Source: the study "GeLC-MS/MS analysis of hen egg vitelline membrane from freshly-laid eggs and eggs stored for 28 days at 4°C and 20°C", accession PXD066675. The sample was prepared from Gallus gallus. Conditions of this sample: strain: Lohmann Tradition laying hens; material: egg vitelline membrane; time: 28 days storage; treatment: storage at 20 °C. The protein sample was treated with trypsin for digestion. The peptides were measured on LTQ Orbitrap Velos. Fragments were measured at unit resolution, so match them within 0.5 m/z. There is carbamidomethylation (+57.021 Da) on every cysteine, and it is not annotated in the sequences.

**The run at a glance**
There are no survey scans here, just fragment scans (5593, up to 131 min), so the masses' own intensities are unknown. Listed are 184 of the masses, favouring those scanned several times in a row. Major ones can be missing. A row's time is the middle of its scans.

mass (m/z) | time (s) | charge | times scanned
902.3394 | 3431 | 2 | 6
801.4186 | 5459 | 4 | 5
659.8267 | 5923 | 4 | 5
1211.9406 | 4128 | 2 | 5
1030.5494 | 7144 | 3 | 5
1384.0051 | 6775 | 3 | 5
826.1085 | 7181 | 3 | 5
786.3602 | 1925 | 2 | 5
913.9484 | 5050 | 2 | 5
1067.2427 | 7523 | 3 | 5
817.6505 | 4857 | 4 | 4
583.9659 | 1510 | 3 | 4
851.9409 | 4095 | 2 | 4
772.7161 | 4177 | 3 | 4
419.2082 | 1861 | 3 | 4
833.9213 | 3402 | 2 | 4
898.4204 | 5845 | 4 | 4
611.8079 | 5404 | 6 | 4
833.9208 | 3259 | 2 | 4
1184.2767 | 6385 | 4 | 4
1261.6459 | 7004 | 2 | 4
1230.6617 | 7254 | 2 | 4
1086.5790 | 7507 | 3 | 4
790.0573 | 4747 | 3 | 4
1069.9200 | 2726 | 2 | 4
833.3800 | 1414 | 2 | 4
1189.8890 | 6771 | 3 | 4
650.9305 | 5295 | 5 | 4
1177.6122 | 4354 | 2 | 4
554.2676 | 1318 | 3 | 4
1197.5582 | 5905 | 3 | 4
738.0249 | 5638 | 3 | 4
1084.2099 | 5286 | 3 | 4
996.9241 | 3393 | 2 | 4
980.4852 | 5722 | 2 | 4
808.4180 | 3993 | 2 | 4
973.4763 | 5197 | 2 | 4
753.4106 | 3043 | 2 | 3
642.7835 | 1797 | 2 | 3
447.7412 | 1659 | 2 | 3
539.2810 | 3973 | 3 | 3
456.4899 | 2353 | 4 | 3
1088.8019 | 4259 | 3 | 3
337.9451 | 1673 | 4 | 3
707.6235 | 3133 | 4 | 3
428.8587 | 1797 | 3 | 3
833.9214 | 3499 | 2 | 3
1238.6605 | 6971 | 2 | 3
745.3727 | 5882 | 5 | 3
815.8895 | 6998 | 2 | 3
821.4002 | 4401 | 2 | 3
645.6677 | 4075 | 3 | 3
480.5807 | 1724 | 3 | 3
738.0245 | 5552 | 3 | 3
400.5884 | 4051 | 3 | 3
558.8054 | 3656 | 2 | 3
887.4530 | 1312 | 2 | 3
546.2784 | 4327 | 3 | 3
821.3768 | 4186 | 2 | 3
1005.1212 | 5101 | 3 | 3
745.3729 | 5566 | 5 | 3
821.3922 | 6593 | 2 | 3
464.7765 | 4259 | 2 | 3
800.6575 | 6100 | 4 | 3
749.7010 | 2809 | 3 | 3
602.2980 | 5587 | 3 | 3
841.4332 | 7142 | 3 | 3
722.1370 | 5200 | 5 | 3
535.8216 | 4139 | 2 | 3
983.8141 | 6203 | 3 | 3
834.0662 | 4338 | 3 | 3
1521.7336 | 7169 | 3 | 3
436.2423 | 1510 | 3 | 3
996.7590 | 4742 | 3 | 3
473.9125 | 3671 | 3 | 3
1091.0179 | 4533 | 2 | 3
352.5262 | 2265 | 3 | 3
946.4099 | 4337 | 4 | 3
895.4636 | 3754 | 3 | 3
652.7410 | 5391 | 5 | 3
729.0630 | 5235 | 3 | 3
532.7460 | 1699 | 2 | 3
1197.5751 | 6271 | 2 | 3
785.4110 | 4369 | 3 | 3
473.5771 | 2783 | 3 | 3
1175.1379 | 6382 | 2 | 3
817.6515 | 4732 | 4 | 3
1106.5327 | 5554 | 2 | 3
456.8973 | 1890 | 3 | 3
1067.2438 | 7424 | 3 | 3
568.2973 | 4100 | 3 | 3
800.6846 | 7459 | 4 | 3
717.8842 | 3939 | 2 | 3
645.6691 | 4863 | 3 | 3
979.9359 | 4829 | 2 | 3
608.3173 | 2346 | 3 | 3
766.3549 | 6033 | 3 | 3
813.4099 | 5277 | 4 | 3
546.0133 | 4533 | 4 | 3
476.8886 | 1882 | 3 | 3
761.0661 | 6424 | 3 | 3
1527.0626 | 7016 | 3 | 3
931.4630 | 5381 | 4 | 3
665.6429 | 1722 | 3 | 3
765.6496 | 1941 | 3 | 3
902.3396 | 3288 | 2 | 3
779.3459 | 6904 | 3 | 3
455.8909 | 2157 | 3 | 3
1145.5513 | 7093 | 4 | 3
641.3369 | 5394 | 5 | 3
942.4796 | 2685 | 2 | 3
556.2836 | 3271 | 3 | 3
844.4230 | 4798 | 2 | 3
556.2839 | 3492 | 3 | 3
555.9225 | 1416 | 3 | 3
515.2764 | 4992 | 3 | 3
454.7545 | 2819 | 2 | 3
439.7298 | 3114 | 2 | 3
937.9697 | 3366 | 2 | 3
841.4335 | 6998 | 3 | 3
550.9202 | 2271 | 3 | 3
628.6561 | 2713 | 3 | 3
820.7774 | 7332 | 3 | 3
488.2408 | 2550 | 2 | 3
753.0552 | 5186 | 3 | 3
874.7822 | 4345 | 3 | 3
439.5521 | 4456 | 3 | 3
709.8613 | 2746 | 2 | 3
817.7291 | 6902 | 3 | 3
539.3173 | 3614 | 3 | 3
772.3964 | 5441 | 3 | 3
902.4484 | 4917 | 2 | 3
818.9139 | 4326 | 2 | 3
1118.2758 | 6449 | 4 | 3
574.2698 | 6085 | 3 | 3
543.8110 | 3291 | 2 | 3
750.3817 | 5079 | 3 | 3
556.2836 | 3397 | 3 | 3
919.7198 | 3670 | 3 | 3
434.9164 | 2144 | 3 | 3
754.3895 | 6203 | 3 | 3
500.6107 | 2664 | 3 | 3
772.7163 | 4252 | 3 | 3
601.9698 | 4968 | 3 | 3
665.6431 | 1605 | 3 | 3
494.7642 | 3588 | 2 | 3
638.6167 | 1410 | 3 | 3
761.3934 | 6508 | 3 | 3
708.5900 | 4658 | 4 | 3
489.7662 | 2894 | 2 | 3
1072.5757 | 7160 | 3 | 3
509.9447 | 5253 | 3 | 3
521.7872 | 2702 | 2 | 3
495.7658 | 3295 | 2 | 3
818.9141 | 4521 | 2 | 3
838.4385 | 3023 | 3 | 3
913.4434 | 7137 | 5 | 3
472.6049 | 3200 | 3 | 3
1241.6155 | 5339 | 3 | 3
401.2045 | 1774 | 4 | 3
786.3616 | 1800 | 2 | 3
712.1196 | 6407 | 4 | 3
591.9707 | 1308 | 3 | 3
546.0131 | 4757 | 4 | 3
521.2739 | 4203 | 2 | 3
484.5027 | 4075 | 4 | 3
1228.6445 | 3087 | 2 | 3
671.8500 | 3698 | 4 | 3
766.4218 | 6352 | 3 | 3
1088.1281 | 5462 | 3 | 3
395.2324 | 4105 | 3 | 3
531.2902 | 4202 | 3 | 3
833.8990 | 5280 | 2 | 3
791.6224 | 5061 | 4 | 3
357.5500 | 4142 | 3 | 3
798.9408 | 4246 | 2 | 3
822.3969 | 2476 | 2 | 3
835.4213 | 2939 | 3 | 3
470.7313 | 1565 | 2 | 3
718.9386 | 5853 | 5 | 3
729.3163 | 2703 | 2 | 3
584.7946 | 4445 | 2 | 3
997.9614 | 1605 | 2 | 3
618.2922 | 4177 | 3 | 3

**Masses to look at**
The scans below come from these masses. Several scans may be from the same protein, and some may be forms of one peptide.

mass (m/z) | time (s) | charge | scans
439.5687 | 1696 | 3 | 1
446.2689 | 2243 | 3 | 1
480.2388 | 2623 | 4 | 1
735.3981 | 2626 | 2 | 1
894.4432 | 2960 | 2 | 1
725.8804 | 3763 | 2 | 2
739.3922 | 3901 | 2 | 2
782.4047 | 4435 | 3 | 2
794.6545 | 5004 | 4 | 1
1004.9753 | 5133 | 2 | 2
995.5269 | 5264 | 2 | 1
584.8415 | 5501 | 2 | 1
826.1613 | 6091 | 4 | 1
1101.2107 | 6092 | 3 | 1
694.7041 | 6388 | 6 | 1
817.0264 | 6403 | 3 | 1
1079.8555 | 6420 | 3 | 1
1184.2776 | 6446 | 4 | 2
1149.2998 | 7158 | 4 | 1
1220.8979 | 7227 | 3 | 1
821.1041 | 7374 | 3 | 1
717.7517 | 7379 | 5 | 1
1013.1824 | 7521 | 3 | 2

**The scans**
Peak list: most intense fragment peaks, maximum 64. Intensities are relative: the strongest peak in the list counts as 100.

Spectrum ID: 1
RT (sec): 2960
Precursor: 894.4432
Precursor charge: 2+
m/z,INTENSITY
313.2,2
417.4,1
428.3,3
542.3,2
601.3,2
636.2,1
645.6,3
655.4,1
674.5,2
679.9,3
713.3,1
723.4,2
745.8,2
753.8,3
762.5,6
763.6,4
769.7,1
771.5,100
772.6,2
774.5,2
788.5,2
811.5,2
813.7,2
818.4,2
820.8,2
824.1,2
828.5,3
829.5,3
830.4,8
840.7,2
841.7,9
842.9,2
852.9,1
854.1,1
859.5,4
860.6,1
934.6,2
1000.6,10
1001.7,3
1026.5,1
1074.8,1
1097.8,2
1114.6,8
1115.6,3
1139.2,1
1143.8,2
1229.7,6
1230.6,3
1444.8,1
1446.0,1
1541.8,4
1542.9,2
Fragment assignments:
645.6: y(5)
774.5: y(6) +E
1000.6: y(8) +PE
1114.6: y(9) +N
1229.7: y(10) +D
1541.8: y(13) +PSK
771.5: y(13)^2+
788.5: b(7)
762.5: y(13)-18^2+
542.3: b(5)-17
1001.7: y(8) 13C
1230.6: y(10) 13C
1542.9: y(13) 13C
Putative peptide: FVPSKDNPEEEVLER
Conf.: 99%

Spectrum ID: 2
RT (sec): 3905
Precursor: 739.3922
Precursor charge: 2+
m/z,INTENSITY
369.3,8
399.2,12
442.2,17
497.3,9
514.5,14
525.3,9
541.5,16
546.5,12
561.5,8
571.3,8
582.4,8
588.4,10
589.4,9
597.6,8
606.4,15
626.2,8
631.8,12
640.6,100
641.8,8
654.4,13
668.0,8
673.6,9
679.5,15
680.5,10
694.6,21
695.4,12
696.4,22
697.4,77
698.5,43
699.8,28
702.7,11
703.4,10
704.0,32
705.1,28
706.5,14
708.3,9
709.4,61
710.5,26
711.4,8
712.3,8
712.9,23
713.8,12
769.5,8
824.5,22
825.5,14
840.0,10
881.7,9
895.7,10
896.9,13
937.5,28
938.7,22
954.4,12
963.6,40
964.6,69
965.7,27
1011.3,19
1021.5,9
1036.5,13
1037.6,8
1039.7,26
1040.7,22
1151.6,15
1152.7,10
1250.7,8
Fragment assignments:
399.2: y(3) +HSR
546.5: y(4) +F
709.4: y(5) +Y
824.5: y(6) +D
937.5: y(7) +L
1036.5: y(8) +V
1151.6: y(9) +D
640.6: y(10)^2+ +K
442.2: b(4)
541.5: b(5) +V
654.4: b(6) +L
769.5: b(7) +D
710.5: y(5) 13C
825.5: y(6) 13C
1037.6: y(8) 13C
1152.7: y(9) 13C
Putative peptide: VVKDVLDYFHSR
Conf.: 99%

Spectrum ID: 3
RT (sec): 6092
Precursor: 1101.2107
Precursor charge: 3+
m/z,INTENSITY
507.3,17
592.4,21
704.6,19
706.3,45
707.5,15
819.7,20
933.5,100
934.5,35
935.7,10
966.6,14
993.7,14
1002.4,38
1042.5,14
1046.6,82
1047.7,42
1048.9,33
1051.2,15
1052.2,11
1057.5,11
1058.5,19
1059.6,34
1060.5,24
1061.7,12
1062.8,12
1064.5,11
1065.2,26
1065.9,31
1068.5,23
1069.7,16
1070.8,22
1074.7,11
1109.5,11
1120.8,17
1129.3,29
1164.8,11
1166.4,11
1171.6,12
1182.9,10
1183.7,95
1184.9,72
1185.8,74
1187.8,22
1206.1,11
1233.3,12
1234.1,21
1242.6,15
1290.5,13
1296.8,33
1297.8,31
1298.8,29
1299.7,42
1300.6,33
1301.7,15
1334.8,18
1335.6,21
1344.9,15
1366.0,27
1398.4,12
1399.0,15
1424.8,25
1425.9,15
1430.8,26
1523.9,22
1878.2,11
Fragment assignments:
507.3: y(4)
706.3: y(6) +AQ
933.5: y(8) +NL
1046.6: y(9) +L
1183.7: y(10) +H
592.4: y(10)^2+
1296.8: y(11) +L
1424.8: y(12) +Q
1523.9: y(13) +V
1002.4: y(18)^2+
1059.6: y(19)^2+ +D
1109.5: y(20)^2+ +V
1058.5: y(29)^3+
1299.7: b(12)
1398.4: b(26)^2+
1068.5: b(10)-17
1233.3: b(23)-18^2+
1057.5: a(10)
1242.6: b(23)^2+ or y(22)-18^2+
934.5: y(8) 13C
1047.7: y(9) 13C
1184.9: y(10) 13C
1297.8: y(11) 13C
1300.6: b(12) 13C
1425.9: y(12) 13C
Putative peptide: EQSVEGAVERVDSSGTFVQLHLNLAQTACR
Conf.: 90%

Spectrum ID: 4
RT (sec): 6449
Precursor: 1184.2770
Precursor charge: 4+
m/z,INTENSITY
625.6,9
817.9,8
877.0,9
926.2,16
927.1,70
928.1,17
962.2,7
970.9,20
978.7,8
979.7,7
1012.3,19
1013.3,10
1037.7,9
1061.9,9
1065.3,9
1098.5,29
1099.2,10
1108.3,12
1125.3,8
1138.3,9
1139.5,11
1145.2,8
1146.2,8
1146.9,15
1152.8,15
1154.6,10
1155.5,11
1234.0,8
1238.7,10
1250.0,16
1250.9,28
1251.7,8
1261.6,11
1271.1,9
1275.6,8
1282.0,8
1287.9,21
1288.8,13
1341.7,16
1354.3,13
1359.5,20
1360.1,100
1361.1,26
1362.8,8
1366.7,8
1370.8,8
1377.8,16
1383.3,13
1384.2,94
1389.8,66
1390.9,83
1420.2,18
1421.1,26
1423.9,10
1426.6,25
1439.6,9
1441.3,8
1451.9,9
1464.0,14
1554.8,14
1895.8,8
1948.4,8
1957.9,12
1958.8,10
Fragment assignments: none made
Putative peptide: none found

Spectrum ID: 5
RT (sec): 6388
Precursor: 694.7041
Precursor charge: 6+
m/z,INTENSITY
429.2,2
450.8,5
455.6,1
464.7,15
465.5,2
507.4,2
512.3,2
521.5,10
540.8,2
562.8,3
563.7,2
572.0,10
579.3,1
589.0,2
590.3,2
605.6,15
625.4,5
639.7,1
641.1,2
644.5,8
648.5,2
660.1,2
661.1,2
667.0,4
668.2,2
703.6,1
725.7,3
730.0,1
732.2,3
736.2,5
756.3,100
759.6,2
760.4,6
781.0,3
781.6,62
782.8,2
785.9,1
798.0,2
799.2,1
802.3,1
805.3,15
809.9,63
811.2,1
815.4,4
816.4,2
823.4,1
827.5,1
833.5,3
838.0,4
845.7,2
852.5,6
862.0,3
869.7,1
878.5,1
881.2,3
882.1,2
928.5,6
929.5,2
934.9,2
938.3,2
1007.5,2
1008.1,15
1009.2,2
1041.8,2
Fragment assignments: none made
Putative peptide: unassigned

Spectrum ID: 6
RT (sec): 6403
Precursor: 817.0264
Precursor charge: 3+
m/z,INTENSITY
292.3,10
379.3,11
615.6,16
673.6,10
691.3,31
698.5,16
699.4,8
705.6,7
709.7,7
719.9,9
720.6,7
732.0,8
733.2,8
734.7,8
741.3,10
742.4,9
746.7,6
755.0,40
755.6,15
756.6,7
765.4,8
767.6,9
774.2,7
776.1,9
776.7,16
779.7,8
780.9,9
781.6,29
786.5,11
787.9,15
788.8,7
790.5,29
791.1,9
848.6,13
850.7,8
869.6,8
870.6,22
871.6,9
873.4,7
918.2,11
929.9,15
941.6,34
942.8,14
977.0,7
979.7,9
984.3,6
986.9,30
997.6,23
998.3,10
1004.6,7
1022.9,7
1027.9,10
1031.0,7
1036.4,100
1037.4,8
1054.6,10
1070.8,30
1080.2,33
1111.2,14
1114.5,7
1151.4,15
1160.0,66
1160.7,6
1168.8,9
Fragment assignments:
292.3: y(2) +CI
379.3: y(3) +S
755.6: y(6) +YNV
870.6: y(7) +D
941.6: y(8) +A
1054.6: y(9) +L
873.4: y(15)^2+
698.5: b(11)^2+
755.0: b(12)^2+ +L
790.5: b(13)^2+ +A
929.9: b(15)^2+ +DY
986.9: b(16)^2+ +N
1160.0: b(19)^2+ +VSC
781.6: b(13)-18^2+
1070.8: b(18)-18^2+
1036.4: b(17)^2+ or y(17)^2+
756.6: y(6) 13C
871.6: y(7) 13C
942.8: y(8) 13C
Putative peptide: VYDYYHPEEQALADYNVSCI
Conf.: 99%

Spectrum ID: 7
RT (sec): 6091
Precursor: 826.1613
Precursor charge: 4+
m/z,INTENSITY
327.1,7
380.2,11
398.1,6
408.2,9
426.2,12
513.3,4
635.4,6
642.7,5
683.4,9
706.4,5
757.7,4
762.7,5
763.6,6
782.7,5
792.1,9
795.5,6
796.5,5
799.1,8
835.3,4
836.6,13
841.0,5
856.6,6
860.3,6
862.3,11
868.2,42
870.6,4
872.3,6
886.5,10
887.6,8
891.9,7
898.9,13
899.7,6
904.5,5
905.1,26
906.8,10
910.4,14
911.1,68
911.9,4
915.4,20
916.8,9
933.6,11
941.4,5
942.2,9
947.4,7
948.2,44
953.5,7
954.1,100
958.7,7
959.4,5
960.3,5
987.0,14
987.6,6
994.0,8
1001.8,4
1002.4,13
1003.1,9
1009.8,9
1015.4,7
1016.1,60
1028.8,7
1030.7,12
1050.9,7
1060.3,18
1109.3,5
The same neutral mass as scan 3, at another charge and at about the same time. The peaks in common include that scan's y(6), y(8), y(18)^2+ and y(20)^2+.
Fragment assignments:
635.4: y(5)
706.4: y(6) +A
933.6: y(8) +NL
886.5: y(15)^2+
958.7: y(17)^2+ +SG
1002.4: y(18)^2+ +S
1109.3: y(20)^2+ +VD
792.1: y(21)^3+ +R
868.2: y(23)^3+ +VE
1060.3: b(20)^2+
327.1: b(3)-18
426.2: b(4)-18
683.4: b(7)-18
915.4: y(8)-18 or y(16)^2+
Putative peptide: EQSVEGAVERVDSSGTFVQLHLNLAQTACR
Conf.: 99%

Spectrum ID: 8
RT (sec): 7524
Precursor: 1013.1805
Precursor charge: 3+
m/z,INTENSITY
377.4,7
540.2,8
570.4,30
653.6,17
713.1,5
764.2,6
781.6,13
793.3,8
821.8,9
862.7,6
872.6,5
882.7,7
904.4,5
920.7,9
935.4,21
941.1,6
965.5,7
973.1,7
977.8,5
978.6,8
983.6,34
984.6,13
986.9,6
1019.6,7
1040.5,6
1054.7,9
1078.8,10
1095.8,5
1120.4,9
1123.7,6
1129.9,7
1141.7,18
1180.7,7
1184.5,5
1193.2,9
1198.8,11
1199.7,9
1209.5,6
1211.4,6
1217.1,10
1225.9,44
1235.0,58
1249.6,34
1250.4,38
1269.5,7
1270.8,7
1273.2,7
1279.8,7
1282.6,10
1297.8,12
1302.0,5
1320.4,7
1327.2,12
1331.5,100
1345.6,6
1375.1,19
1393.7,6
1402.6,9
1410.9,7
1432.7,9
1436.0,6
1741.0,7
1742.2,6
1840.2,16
Fragment assignments:
377.4: y(3) +SDR
653.6: y(5) +LY
781.6: y(6) +Q
882.7: y(7) +T
983.6: y(8) +T
1054.7: y(9) +A
1141.7: y(10) +S
1198.8: y(11) +G
1297.8: y(12) +V
1235.0: y(23)^2+
1410.9: y(27)^2+
570.4: b(6)
793.3: b(15)^2+
821.8: b(16)^2+ +G
1741.0: b(17) +V
1840.2: b(18) +V
920.7: b(18)^2+
1193.2: b(24)^2+
1249.6: b(25)^2+ +L
1331.5: b(26)^2+ +Y
1375.1: b(27)^2+ +S
1432.7: b(28)^2+ +D
1123.7: y(10)-18
1180.7: y(11)-18
1279.8: y(12)-18
1436.0: y(14)-18
1225.9: y(23)-18^2+
1282.6: y(24)-18^2+
1120.4: b(23)-18^2+
1078.8: b(11) or b(22)^2+
984.6: y(8) 13C
1199.7: y(11) 13C
1742.2: b(17) 13C
Putative peptide: GCPAALPLANIYETLGVVGSATTQLYSDR
Conf.: 99%

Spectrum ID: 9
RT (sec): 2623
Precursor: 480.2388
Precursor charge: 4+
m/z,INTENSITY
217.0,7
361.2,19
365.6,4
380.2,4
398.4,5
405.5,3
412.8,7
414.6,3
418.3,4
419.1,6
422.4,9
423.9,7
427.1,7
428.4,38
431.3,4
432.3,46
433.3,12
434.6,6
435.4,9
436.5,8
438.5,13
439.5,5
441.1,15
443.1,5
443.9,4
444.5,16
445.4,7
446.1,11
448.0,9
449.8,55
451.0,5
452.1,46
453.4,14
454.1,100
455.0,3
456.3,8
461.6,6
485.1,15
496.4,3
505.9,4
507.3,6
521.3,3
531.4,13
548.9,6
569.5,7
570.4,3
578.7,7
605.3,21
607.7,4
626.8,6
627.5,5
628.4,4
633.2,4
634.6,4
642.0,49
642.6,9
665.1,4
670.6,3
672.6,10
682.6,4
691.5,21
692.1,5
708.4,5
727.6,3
Fragment assignments: none made
Putative peptide: unassigned

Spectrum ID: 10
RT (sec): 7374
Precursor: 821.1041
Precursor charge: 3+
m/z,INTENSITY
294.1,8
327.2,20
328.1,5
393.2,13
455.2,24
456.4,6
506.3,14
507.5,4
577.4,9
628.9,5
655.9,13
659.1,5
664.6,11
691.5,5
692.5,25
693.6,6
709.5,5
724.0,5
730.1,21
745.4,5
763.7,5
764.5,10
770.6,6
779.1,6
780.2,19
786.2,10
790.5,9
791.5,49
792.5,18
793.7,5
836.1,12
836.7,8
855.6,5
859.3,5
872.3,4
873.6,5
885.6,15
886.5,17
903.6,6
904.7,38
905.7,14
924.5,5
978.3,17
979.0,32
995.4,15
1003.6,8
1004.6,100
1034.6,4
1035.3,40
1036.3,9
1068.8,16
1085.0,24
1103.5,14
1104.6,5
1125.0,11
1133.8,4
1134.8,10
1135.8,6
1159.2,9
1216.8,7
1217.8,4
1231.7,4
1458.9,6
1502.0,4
Fragment assignments:
294.1: y(2) +FK
393.2: y(3) +V
506.3: y(4) +I
577.4: y(5) +A
691.5: y(6) +N
790.5: y(7) +V
903.6: y(8) +L
1133.8: y(10) +MV
1003.6: y(19)^2+
664.6: b(13)^2+
780.2: b(15)^2+ +MV
836.7: b(16)^2+ +L
979.0: b(19)^2+ +VNA
1035.3: b(20)^2+ +I
1085.0: b(21)^2+ +V
885.6: y(8)-18
924.5: b(9)-17
655.9: b(13)-18^2+
507.5: y(4) 13C
Putative peptide: DVLQPSSVDSQTAMVLVNAIVFK
Conf.: 85%

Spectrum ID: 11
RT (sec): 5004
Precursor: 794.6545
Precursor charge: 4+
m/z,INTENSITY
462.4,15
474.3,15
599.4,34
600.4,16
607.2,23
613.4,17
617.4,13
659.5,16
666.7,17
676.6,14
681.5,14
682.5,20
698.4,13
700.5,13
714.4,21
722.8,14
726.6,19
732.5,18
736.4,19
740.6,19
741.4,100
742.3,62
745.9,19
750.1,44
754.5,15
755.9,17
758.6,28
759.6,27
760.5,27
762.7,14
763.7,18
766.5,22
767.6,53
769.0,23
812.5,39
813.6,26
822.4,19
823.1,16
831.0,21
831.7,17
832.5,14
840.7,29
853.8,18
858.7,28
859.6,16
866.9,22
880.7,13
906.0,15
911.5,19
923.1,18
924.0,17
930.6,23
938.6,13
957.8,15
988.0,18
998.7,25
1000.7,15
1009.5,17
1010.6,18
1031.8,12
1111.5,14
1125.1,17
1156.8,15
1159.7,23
Fragment assignments:
462.4: y(4)
599.4: y(5) +H
698.4: y(6) +V
812.5: y(7) +N
911.5: y(8) +V
998.7: y(9) +S
1156.8: y(11) +GT
758.6: y(14)^2+ +AQC
823.1: y(15)^2+ +E
923.1: y(17)^2+ +SI
741.4: y(21)^3+
617.4: b(5)
666.7: b(12)^2+
766.5: b(14)^2+ +SI
831.0: b(15)^2+ +E
930.6: b(17)^2+ +AQ
1010.6: b(18)^2+ +C
938.6: b(8)-17
1159.7: b(10) or y(22)^2+
813.6: y(7) 13C
Putative peptide: VVRFDKLPGFGDSIEAQCGTSVNVHSSLR
Conf.: 99%

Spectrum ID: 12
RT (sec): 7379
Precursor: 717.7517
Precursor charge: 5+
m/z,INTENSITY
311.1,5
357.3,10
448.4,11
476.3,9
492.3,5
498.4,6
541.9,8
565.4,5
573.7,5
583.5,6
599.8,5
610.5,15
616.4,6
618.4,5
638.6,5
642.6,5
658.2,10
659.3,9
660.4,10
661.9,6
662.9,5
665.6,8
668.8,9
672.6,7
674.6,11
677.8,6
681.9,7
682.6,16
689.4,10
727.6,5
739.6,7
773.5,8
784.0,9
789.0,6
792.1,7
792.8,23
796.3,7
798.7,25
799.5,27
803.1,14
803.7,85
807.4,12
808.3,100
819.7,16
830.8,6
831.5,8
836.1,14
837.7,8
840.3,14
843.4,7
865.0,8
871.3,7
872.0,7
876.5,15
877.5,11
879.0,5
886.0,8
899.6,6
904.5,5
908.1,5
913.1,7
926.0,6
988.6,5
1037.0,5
Fragment assignments: none made
Putative peptide: no peptide assigned

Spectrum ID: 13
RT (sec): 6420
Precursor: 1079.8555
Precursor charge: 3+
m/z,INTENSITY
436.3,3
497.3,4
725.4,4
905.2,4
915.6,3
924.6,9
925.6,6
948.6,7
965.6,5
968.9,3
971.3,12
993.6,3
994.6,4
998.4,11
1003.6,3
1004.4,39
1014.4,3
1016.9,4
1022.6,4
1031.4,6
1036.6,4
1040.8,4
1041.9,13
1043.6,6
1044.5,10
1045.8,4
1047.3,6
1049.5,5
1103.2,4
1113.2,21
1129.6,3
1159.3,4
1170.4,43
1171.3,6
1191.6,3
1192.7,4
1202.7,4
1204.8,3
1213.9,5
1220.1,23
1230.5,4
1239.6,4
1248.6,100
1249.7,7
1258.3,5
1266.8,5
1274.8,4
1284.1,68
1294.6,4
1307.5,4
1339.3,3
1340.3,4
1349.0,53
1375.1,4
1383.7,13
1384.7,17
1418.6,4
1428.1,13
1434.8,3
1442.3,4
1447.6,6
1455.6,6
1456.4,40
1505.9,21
Fragment assignments:
924.6: y(7)
948.6: y(15)^2+
998.4: y(16)^2+ +V
1041.9: y(17)^2+ +S
1170.4: y(20)^2+ +DAA
1220.1: y(21)^2+ +V
1284.1: y(23)^2+ +AG
1383.7: y(25)^2+ +AE
1455.6: y(27)^2+ +GS
1014.4: b(11)
1043.6: y(8)-18
1044.5: y(8)-17
725.4: b(8)-18
925.6: y(7) 13C
Putative peptide: EVVGSAEAGVDAASVSEEFRADHPFLFCIK
Conf.: 90%

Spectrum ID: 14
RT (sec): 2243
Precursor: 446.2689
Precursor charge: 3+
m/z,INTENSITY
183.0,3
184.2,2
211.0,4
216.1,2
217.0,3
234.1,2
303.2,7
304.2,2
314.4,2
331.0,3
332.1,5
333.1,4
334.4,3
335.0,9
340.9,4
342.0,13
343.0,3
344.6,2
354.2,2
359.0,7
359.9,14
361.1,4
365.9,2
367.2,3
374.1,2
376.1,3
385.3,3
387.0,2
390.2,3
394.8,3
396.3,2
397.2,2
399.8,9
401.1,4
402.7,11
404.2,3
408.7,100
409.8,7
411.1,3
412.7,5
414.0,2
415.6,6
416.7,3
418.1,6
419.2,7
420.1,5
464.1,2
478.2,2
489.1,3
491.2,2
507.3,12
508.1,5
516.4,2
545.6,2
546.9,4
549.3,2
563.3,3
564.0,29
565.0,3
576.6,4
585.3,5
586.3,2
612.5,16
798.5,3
Fragment assignments:
491.2: y(5)
798.5: y(8) +PPL
399.8: y(8)^2+
507.3: y(10)^2+ +SK
564.0: y(11)^2+ +L
612.5: y(12)^2+ +P
408.7: y(12)^3+
211.0: b(2) +LP
402.7: y(12)-18^3+
Putative peptide: LPLSKPPLGTASR
Conf.: 99%

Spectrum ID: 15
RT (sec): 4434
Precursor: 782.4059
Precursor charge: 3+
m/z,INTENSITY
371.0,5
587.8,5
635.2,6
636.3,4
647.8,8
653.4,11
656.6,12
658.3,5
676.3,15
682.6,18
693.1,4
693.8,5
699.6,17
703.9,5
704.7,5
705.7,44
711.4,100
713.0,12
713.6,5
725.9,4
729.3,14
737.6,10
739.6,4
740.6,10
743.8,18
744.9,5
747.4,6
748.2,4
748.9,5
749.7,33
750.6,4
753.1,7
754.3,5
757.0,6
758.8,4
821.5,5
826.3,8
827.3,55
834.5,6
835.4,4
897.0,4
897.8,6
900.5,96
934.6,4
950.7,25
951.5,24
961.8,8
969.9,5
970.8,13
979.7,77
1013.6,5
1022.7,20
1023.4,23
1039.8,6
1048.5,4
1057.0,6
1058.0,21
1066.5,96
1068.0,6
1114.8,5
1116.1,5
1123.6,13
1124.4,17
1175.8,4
Fragment assignments:
635.2: y(5)
834.5: y(7) +AQ
656.6: y(11)^2+
713.0: y(12)^2+ +L
950.7: y(16)^2+
653.4: y(17)^3+ +G
1022.7: y(18)^2+ +S
1066.5: y(19)^2+ +S
711.4: y(19)^3+
1123.6: y(20)^2+ +D
749.7: y(20)^3+
699.6: b(13)^2+
676.3: b(7)-18 or y(18)-18^3+
835.4: y(7) 13C
Putative peptide: VDSSGTFVQLHLNLAQTACRK
Conf.: 99%

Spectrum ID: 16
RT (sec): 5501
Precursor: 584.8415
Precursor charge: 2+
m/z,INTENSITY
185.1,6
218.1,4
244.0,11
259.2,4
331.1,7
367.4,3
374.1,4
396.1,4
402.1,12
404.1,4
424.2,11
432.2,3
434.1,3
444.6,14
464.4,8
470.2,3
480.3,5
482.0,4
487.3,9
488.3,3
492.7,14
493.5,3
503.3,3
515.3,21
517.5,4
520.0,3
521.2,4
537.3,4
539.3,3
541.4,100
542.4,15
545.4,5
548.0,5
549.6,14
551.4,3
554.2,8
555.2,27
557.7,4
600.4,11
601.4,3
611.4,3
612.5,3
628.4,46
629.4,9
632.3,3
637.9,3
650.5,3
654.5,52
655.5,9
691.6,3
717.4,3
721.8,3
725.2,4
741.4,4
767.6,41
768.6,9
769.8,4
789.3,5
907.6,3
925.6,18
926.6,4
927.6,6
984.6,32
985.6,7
Fragment assignments:
244.0: y(2) +PK
541.4: y(5) +PSL
654.5: y(6) +I
767.6: y(7) +I
927.6: y(8) +C
464.4: y(8)^2+
984.6: y(9) +G
549.6: y(10)^2+ +L
185.1: b(2) +AL
402.1: b(4) +GC
515.3: b(5) +I
628.4: b(6) +I
925.6: b(9) +PSL
907.6: b(9)-18
600.4: a(6)
542.4: y(5) 13C
629.4: b(6) 13C
655.5: y(6) 13C
768.6: y(7) 13C
926.6: b(9) 13C
985.6: y(9) 13C
Putative peptide: ALGCIIPSLPK
Conf.: 99%

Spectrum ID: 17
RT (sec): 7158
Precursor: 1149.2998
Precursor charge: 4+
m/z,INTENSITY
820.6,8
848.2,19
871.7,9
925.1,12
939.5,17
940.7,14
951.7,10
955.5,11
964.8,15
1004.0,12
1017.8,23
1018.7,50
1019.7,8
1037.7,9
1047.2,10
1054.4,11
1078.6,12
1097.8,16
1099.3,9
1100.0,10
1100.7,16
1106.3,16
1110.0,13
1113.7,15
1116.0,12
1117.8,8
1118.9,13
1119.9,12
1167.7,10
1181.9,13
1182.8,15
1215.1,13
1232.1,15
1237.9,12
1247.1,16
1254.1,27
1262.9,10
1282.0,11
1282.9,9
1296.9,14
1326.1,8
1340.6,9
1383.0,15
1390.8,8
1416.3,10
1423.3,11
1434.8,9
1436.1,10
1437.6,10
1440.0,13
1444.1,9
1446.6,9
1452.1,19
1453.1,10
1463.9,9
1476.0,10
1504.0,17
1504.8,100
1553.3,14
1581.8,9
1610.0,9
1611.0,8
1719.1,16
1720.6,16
Fragment assignments: none made
Putative peptide: not identified

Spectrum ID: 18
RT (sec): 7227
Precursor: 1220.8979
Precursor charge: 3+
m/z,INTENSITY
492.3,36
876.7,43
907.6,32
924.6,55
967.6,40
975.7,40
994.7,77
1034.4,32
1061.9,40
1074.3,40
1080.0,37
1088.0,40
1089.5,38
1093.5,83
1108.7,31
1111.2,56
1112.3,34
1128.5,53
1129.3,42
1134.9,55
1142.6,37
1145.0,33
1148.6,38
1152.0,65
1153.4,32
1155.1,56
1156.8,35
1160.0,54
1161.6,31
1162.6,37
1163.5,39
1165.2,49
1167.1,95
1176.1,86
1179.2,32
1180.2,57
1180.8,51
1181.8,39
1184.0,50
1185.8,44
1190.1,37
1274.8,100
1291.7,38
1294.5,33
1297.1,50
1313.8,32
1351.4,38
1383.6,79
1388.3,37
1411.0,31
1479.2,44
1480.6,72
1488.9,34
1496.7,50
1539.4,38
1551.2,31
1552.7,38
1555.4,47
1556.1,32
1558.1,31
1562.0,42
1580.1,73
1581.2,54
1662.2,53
Fragment assignments: none made
Putative peptide: none found

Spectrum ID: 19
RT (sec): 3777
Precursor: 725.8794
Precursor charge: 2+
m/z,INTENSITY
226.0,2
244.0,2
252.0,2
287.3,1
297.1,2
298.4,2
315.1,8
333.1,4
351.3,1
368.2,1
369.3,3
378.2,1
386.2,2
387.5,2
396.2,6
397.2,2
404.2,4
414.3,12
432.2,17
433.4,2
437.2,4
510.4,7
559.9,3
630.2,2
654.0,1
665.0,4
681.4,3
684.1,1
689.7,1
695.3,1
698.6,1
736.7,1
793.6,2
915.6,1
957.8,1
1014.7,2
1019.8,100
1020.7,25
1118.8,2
Fragment assignments:
437.2: y(3) +YVR
1019.8: y(9)
510.4: y(9)^2+
1118.8: y(10) +V
559.9: y(10)^2+
333.1: b(4)
432.2: b(5) +V
1014.7: b(11)
315.1: b(4)-18
414.3: b(5)-18
404.2: a(5)
433.4: b(5) 13C
1020.7: y(9) 13C
Putative peptide: SSSAVPEGSLVYVR
Conf.: 90%

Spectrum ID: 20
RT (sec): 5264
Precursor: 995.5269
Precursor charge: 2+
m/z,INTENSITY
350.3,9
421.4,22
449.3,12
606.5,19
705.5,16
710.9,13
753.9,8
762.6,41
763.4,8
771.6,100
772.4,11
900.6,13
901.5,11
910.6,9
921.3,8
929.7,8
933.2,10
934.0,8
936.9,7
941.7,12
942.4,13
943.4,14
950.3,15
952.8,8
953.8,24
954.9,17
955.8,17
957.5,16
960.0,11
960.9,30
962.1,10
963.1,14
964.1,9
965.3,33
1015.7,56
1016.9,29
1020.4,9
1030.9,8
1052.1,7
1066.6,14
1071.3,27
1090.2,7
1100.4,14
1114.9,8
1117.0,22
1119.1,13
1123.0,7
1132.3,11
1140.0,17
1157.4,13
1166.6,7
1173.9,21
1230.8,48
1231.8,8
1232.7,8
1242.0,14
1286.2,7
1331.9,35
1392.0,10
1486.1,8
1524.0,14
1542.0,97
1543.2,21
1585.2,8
Fragment assignments:
606.5: y(6)
705.5: y(7) +V
1015.7: y(10) +PNV
1173.9: y(12) +GT
1230.8: y(13) +G
1331.9: y(14) +T
1542.0: y(16) +PI
771.6: y(16)^2+
350.3: b(3) +VSY
1486.1: b(15)
900.6: y(9)-18
1524.0: y(16)-18
762.6: y(16)-18^2+
421.4: a(4)
1016.9: y(10) 13C
1231.8: y(13) 13C
1543.2: y(16) 13C
Putative peptide: VSYVPITGGTPNVVTVDGSK
Conf.: 99%

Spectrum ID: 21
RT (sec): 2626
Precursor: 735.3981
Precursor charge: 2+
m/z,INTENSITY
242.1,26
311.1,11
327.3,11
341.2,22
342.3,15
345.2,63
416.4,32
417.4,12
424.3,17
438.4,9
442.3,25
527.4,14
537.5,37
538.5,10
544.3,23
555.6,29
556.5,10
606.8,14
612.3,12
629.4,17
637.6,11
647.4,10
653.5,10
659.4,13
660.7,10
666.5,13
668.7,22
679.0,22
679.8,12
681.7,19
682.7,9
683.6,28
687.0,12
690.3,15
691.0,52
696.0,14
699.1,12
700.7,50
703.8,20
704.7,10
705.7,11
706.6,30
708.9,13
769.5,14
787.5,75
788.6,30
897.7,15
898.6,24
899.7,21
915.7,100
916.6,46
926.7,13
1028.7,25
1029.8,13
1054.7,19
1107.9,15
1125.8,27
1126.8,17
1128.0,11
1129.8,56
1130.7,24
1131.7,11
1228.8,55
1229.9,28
Fragment assignments:
345.2: y(3) +PTK
416.4: y(4) +A
544.3: y(5) +Q
659.4: y(6) +D
787.5: y(8) +AG
915.7: y(9) +Q
1028.7: y(10) +I
1129.8: y(11) +T
1228.8: y(12) +V
679.0: y(13)^2+ +Q
341.2: b(3) +IQV
442.3: b(4) +T
555.6: b(5) +I
683.6: b(6) +Q
926.7: b(9) +AGD
1054.7: b(10) +Q
1125.8: b(11) +A
327.3: y(3)-18
769.5: y(8)-18
424.3: b(4)-18
537.5: b(5)-18
666.5: b(6)-17
1107.9: b(11)-18
527.4: y(5)-17 or a(5)
898.6: y(9)-17 or a(9)
417.4: y(4) 13C
556.5: b(5) 13C
788.6: y(8) 13C
916.6: y(9) 13C
1029.8: y(10) 13C
1126.8: b(11) 13C
1130.7: y(11) 13C
1229.9: y(12) 13C
Putative peptide: IQVTIQAGDQAPTK
Conf.: 99%

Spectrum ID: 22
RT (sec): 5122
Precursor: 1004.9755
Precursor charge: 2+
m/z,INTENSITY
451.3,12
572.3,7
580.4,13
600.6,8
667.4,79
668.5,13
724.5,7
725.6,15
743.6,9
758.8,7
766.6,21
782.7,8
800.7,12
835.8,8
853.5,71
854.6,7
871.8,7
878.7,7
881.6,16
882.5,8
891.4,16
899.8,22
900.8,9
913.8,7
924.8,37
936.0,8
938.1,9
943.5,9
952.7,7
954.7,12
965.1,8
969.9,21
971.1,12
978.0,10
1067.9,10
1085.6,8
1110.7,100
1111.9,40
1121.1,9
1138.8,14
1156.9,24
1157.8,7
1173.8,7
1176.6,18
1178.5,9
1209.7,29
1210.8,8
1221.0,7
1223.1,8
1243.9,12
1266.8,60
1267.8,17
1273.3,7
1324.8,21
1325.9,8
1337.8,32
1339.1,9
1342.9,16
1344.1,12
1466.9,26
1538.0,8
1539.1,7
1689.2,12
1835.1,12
Fragment assignments:
451.3: y(3) +EFR
580.4: y(4) +E
667.4: y(5) +S
766.6: y(6) +V
853.5: y(7) +S
924.8: y(8) +A
1110.7: y(10) +DA
1209.7: y(11) +V
1266.8: y(12) +G
1337.8: y(13) +A
1466.9: y(14) +E
1538.0: y(15) +A
891.4: y(18)^2+ +VGS
743.6: b(8)
800.7: b(9) +G
899.8: b(10) +V
1085.6: b(12) +DA
1243.9: b(14) +AS
1342.9: b(15) +V
1835.1: b(19)
725.6: b(8)-18
782.7: b(9)-18
881.6: b(10)-18
1324.8: b(15)-18
668.5: y(5) 13C
854.6: y(7) 13C
882.5: b(10)-18 13C
900.8: b(10) 13C
1210.8: y(11) 13C
1267.8: y(12) 13C
1325.9: b(15)-18 13C
1344.1: b(15) 13C
1539.1: y(15) 13C
Putative peptide: EVVGSAEAGVDAASVSEEFR
Conf.: 99%

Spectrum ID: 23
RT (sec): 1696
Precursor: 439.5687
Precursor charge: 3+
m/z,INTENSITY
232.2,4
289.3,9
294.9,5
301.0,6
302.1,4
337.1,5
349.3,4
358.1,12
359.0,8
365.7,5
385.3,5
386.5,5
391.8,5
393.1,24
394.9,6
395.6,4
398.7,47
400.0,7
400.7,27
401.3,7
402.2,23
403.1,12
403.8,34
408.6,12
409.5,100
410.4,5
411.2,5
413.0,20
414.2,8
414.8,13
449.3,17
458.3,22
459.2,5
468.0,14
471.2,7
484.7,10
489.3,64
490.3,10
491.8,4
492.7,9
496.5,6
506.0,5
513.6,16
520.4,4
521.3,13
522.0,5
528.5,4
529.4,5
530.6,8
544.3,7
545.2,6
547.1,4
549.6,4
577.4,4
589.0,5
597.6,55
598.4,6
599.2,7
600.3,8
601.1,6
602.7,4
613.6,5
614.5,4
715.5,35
Fragment assignments:
289.3: y(2) +NR
402.2: y(3) +I
489.3: y(4) +S
600.3: b(6)
715.5: b(7) +D
358.1: b(7)^2+
458.3: b(9)^2+ +IS
449.3: b(9)-18^2+
414.8: b(8)^2+ or y(7)-18^2+
490.3: y(4) 13C
Putative peptide: RGSVAEDISINR
Conf.: 99%

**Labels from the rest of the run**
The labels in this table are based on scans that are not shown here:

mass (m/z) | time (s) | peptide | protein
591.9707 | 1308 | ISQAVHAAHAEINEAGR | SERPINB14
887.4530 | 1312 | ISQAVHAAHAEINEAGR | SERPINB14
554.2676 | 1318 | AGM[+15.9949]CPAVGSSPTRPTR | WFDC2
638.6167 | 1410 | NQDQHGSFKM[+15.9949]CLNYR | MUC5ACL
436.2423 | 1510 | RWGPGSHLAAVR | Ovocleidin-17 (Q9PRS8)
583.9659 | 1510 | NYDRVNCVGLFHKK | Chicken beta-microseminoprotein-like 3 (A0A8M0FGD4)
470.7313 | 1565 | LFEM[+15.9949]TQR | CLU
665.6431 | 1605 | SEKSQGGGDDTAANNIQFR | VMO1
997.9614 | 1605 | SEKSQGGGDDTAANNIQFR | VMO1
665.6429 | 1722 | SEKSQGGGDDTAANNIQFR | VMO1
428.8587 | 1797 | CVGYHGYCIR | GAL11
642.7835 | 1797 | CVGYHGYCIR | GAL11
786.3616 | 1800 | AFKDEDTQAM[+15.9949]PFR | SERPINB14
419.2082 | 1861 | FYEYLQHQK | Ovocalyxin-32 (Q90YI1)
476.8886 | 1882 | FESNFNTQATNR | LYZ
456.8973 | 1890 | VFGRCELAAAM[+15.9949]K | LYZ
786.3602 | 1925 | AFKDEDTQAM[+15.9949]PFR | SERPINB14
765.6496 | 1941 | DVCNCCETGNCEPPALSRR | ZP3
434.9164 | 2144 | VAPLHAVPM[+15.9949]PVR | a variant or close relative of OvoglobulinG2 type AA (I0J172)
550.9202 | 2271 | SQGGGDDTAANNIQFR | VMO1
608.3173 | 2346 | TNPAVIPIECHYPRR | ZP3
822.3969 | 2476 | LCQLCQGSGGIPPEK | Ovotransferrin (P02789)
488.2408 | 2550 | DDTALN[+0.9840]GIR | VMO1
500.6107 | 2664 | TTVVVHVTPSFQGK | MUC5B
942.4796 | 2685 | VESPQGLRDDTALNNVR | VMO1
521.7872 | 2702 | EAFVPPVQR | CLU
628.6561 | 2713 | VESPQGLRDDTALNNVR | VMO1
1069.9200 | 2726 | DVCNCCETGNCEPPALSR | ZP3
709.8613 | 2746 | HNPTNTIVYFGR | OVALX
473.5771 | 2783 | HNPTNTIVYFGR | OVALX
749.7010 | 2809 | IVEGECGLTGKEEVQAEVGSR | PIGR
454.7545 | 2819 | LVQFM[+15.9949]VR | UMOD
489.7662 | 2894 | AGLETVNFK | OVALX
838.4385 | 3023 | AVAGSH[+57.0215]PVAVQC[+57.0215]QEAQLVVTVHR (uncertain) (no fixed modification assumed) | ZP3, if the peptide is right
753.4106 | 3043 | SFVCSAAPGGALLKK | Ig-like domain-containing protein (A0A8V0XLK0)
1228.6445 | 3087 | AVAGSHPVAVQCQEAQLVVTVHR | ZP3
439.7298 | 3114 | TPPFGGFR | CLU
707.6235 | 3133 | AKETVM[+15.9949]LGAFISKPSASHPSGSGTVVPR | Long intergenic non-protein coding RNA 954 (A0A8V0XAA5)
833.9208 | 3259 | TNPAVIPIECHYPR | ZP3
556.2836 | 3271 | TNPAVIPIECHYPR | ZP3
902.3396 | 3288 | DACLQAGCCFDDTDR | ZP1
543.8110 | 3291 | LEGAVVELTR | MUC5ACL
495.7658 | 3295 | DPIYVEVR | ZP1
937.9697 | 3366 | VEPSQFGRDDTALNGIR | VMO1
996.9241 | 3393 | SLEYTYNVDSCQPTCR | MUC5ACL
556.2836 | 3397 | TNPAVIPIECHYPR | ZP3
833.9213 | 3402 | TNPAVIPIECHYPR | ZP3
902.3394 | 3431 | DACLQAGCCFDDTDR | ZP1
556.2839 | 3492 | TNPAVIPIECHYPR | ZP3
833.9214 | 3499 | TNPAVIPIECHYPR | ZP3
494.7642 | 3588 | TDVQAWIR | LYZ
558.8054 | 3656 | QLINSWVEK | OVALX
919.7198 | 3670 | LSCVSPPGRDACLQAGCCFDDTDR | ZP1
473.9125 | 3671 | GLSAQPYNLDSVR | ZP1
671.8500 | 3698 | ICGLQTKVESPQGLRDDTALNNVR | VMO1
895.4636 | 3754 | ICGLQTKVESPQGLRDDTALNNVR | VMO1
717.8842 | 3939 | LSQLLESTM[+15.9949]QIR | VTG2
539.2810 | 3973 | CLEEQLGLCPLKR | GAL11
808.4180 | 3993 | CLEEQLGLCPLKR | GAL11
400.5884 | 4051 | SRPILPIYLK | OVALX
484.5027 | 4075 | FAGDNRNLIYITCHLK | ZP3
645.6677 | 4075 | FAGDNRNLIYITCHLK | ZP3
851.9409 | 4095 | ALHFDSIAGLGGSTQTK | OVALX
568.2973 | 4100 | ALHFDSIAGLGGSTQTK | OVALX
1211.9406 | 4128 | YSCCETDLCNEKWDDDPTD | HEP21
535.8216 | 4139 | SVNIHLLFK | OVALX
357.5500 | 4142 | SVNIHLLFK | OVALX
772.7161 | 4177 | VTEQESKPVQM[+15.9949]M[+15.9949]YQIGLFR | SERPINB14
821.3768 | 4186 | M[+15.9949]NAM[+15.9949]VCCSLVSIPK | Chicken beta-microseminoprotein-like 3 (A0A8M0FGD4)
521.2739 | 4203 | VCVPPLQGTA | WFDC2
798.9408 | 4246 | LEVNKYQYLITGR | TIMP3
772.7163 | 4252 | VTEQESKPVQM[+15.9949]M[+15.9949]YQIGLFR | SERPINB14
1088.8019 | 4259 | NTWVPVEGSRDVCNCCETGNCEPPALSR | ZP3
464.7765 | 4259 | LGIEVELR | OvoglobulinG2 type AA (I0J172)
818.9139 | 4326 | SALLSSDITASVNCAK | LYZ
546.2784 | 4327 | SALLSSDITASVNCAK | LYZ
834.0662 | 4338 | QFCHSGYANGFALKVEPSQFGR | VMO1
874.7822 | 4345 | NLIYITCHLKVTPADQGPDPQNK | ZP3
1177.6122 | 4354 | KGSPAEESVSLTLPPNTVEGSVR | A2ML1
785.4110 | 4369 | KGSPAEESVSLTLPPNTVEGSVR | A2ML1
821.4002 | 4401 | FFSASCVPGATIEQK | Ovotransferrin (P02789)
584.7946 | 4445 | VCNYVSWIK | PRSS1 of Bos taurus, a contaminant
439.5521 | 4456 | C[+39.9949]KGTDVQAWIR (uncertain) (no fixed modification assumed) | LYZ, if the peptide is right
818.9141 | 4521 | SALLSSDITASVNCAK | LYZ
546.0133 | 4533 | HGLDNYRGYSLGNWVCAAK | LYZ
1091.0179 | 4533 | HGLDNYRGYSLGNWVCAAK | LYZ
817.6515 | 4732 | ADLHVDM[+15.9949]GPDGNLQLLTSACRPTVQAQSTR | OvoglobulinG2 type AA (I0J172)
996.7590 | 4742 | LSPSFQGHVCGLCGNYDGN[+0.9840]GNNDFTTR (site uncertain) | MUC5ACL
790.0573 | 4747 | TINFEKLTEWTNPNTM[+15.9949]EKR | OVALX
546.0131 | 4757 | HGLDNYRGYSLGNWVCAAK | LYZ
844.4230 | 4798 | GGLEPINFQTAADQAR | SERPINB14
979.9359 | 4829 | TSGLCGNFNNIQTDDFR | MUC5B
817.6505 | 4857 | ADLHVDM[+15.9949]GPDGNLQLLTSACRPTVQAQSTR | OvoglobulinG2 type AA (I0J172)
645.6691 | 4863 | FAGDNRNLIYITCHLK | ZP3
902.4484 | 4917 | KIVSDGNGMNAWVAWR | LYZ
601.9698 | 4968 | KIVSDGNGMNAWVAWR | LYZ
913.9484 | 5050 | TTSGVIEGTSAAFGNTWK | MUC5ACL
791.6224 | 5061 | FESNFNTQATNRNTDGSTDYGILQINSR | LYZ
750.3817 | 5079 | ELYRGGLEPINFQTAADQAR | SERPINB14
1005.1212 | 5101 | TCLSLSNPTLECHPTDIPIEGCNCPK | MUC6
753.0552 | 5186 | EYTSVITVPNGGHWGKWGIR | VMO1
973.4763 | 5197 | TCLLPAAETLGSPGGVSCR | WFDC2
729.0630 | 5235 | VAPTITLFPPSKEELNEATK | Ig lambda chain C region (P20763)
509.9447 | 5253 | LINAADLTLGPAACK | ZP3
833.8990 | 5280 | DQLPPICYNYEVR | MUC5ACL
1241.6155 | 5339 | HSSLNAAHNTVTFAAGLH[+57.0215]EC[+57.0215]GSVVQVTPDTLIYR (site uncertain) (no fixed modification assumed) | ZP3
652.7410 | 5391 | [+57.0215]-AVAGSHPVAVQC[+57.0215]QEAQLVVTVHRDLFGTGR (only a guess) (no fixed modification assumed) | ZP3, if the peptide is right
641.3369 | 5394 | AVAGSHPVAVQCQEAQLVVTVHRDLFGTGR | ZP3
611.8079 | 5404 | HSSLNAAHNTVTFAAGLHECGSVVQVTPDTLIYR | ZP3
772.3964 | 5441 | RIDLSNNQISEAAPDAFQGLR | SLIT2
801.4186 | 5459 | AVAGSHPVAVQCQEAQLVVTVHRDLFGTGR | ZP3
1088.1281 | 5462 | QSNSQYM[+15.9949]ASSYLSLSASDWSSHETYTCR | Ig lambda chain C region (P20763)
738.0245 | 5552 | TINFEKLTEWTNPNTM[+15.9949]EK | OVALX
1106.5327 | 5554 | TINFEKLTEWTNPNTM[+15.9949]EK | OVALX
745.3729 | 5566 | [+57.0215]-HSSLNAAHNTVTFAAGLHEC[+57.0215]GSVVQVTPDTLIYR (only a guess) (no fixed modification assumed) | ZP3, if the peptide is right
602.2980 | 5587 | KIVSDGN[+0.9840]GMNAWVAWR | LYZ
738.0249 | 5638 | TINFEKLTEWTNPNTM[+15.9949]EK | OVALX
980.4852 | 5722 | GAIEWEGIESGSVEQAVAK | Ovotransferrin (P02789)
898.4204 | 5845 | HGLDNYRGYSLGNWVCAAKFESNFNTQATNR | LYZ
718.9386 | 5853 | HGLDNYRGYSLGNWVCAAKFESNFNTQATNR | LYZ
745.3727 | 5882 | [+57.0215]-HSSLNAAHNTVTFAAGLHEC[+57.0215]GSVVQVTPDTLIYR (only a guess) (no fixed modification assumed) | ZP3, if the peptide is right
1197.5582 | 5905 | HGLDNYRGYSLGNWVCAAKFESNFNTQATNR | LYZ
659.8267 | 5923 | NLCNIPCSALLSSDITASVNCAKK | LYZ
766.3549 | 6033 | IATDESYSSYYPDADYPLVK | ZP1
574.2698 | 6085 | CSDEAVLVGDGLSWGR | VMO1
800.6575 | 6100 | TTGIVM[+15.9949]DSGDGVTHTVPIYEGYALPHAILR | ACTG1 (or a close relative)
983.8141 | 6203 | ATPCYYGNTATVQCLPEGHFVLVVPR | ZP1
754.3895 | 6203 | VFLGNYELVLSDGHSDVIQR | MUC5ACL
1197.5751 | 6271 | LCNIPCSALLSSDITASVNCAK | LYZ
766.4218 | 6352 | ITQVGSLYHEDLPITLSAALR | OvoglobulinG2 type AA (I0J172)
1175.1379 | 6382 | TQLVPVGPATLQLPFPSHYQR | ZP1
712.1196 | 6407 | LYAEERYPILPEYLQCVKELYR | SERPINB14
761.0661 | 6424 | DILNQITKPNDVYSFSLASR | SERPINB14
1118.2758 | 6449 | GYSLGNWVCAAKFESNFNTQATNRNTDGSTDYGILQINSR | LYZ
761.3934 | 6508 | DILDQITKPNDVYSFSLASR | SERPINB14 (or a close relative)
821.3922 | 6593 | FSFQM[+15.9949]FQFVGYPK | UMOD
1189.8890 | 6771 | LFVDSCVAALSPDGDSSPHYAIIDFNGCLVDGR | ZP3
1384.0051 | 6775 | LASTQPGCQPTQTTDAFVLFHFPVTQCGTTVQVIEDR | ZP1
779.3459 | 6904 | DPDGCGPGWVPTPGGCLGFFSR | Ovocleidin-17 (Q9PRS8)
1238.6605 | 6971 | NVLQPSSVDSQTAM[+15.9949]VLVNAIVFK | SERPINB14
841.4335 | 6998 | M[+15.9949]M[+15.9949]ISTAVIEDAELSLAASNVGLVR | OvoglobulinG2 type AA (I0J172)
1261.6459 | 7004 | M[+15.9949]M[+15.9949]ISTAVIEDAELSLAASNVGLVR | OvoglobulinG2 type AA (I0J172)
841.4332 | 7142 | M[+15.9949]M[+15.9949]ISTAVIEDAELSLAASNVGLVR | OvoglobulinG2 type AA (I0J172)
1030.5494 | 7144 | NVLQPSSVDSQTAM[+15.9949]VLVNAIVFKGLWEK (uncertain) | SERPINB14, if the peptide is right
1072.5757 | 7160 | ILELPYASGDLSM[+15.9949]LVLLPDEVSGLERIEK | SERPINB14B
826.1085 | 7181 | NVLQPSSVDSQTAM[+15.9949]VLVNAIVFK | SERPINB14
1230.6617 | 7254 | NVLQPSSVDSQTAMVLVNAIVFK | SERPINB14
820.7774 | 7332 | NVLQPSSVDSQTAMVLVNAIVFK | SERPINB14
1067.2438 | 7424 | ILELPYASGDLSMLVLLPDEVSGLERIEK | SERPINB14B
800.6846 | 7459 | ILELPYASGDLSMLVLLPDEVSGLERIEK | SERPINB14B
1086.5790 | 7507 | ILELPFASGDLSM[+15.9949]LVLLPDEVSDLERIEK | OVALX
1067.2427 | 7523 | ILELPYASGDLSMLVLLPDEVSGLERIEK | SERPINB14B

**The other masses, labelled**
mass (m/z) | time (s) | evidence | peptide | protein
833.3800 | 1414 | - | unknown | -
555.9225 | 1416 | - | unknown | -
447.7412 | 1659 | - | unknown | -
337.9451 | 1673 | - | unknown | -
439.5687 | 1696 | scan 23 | RGSVAEDISINR | APOB
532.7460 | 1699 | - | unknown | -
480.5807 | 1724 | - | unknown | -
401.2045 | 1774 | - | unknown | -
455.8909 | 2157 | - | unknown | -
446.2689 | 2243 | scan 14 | LPLSKPPLGTASR | Collagen alpha-1(XVIII) chain (A0A8V0ZQJ6)
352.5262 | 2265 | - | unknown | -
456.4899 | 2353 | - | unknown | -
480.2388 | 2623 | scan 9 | unknown | -
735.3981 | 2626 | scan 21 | IQVTIQAGDQAPTK | VTG1
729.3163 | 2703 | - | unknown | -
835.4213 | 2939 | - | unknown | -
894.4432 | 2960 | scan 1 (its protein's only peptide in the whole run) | FVPSKDNPEEEVLER | JCHAIN (rests on one peptide)
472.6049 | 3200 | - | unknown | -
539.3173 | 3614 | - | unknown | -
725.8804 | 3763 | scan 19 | SSSAVPEGSLVYVR | Collagen alpha-1(XVIII) chain (A0A8V0ZQJ6)
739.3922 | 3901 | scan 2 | VVKDVLDYFHSR | Retinoic acid receptor responder protein 2 (A0A0K0PUH6)
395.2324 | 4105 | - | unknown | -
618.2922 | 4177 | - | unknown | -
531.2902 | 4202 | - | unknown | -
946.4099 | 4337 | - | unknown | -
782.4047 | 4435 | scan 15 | VDSSGTFVQLHLNLAQTACRK | Retinoic acid receptor responder protein 2 (A0A0K0PUH6)
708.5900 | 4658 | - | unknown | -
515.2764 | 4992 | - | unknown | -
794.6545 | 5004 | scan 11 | VVRFDKLPGFGDSIEAQCGTSVNVHSSLR | SERPINB14
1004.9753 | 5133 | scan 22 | EVVGSAEAGVDAASVSEEFR | SERPINB14
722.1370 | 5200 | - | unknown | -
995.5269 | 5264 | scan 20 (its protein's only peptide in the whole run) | VSYVPITGGTPNVVTVDGSK | TNC (rests on one peptide)
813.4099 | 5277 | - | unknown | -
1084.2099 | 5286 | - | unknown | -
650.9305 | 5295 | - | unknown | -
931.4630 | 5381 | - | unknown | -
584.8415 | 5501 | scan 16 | ALGCIIPSLPK | A2ML1
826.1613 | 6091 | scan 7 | EQSVEGAVERVDSSGTFVQLHLNLAQTACR | Retinoic acid receptor responder protein 2 (A0A0K0PUH6)
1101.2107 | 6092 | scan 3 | EQSVEGAVERVDSSGTFVQLHLNLAQTACR | Retinoic acid receptor responder protein 2 (A0A0K0PUH6)
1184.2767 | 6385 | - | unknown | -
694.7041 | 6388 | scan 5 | unknown | -
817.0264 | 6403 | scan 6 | VYDYYHPEEQALADYNVSCI | A2ML1
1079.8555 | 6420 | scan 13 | EVVGSAEAGVDAASVSEEFRADHPFLFCIK | SERPINB14
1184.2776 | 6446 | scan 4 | unknown | -
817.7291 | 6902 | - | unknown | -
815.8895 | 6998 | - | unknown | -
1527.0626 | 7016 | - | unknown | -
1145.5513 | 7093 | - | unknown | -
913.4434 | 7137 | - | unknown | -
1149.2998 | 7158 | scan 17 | unknown | -
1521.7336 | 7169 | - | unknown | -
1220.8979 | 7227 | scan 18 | unknown | -
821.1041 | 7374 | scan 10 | DVLQPSSVDSQTAMVLVNAIVFK | SERPINB14 (or a close relative)
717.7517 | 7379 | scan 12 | unknown | -
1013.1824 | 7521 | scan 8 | GCPAALPLANIYETLGVVGSATTQLYSDR | Transforming growth factor-beta-induced protein ig-h3 (O42390)

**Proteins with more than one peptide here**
- Scans 2, 3, 7 and 15: 3 peptides of Retinoic acid receptor responder protein 2 (A0A0K0PUH6). These scans cover residues 26-37 and 46-76 of its 162 residues.
- Scans 6 and 16: 2 peptides of Alpha-2-macroglobulin like 1 (A2ML1, A0A8V0ZQ48). These scans cover residues 695-705 and 1009-1028 of its 1028 residues.
- Scans 10, 11, 13 and 22: 4 peptides of Ovalbumin (SERPINB14, P01012). These scans cover residues 57-85, 160-182 and 341-370 of its 386 residues. 1 of the peptides could also come from a close relative.
- Scans 14 and 19: 2 peptides of Collagen alpha-1(XVIII) chain (A0A8V0ZQJ6). These scans cover residues 190-202 and 661-674 of its 930 residues.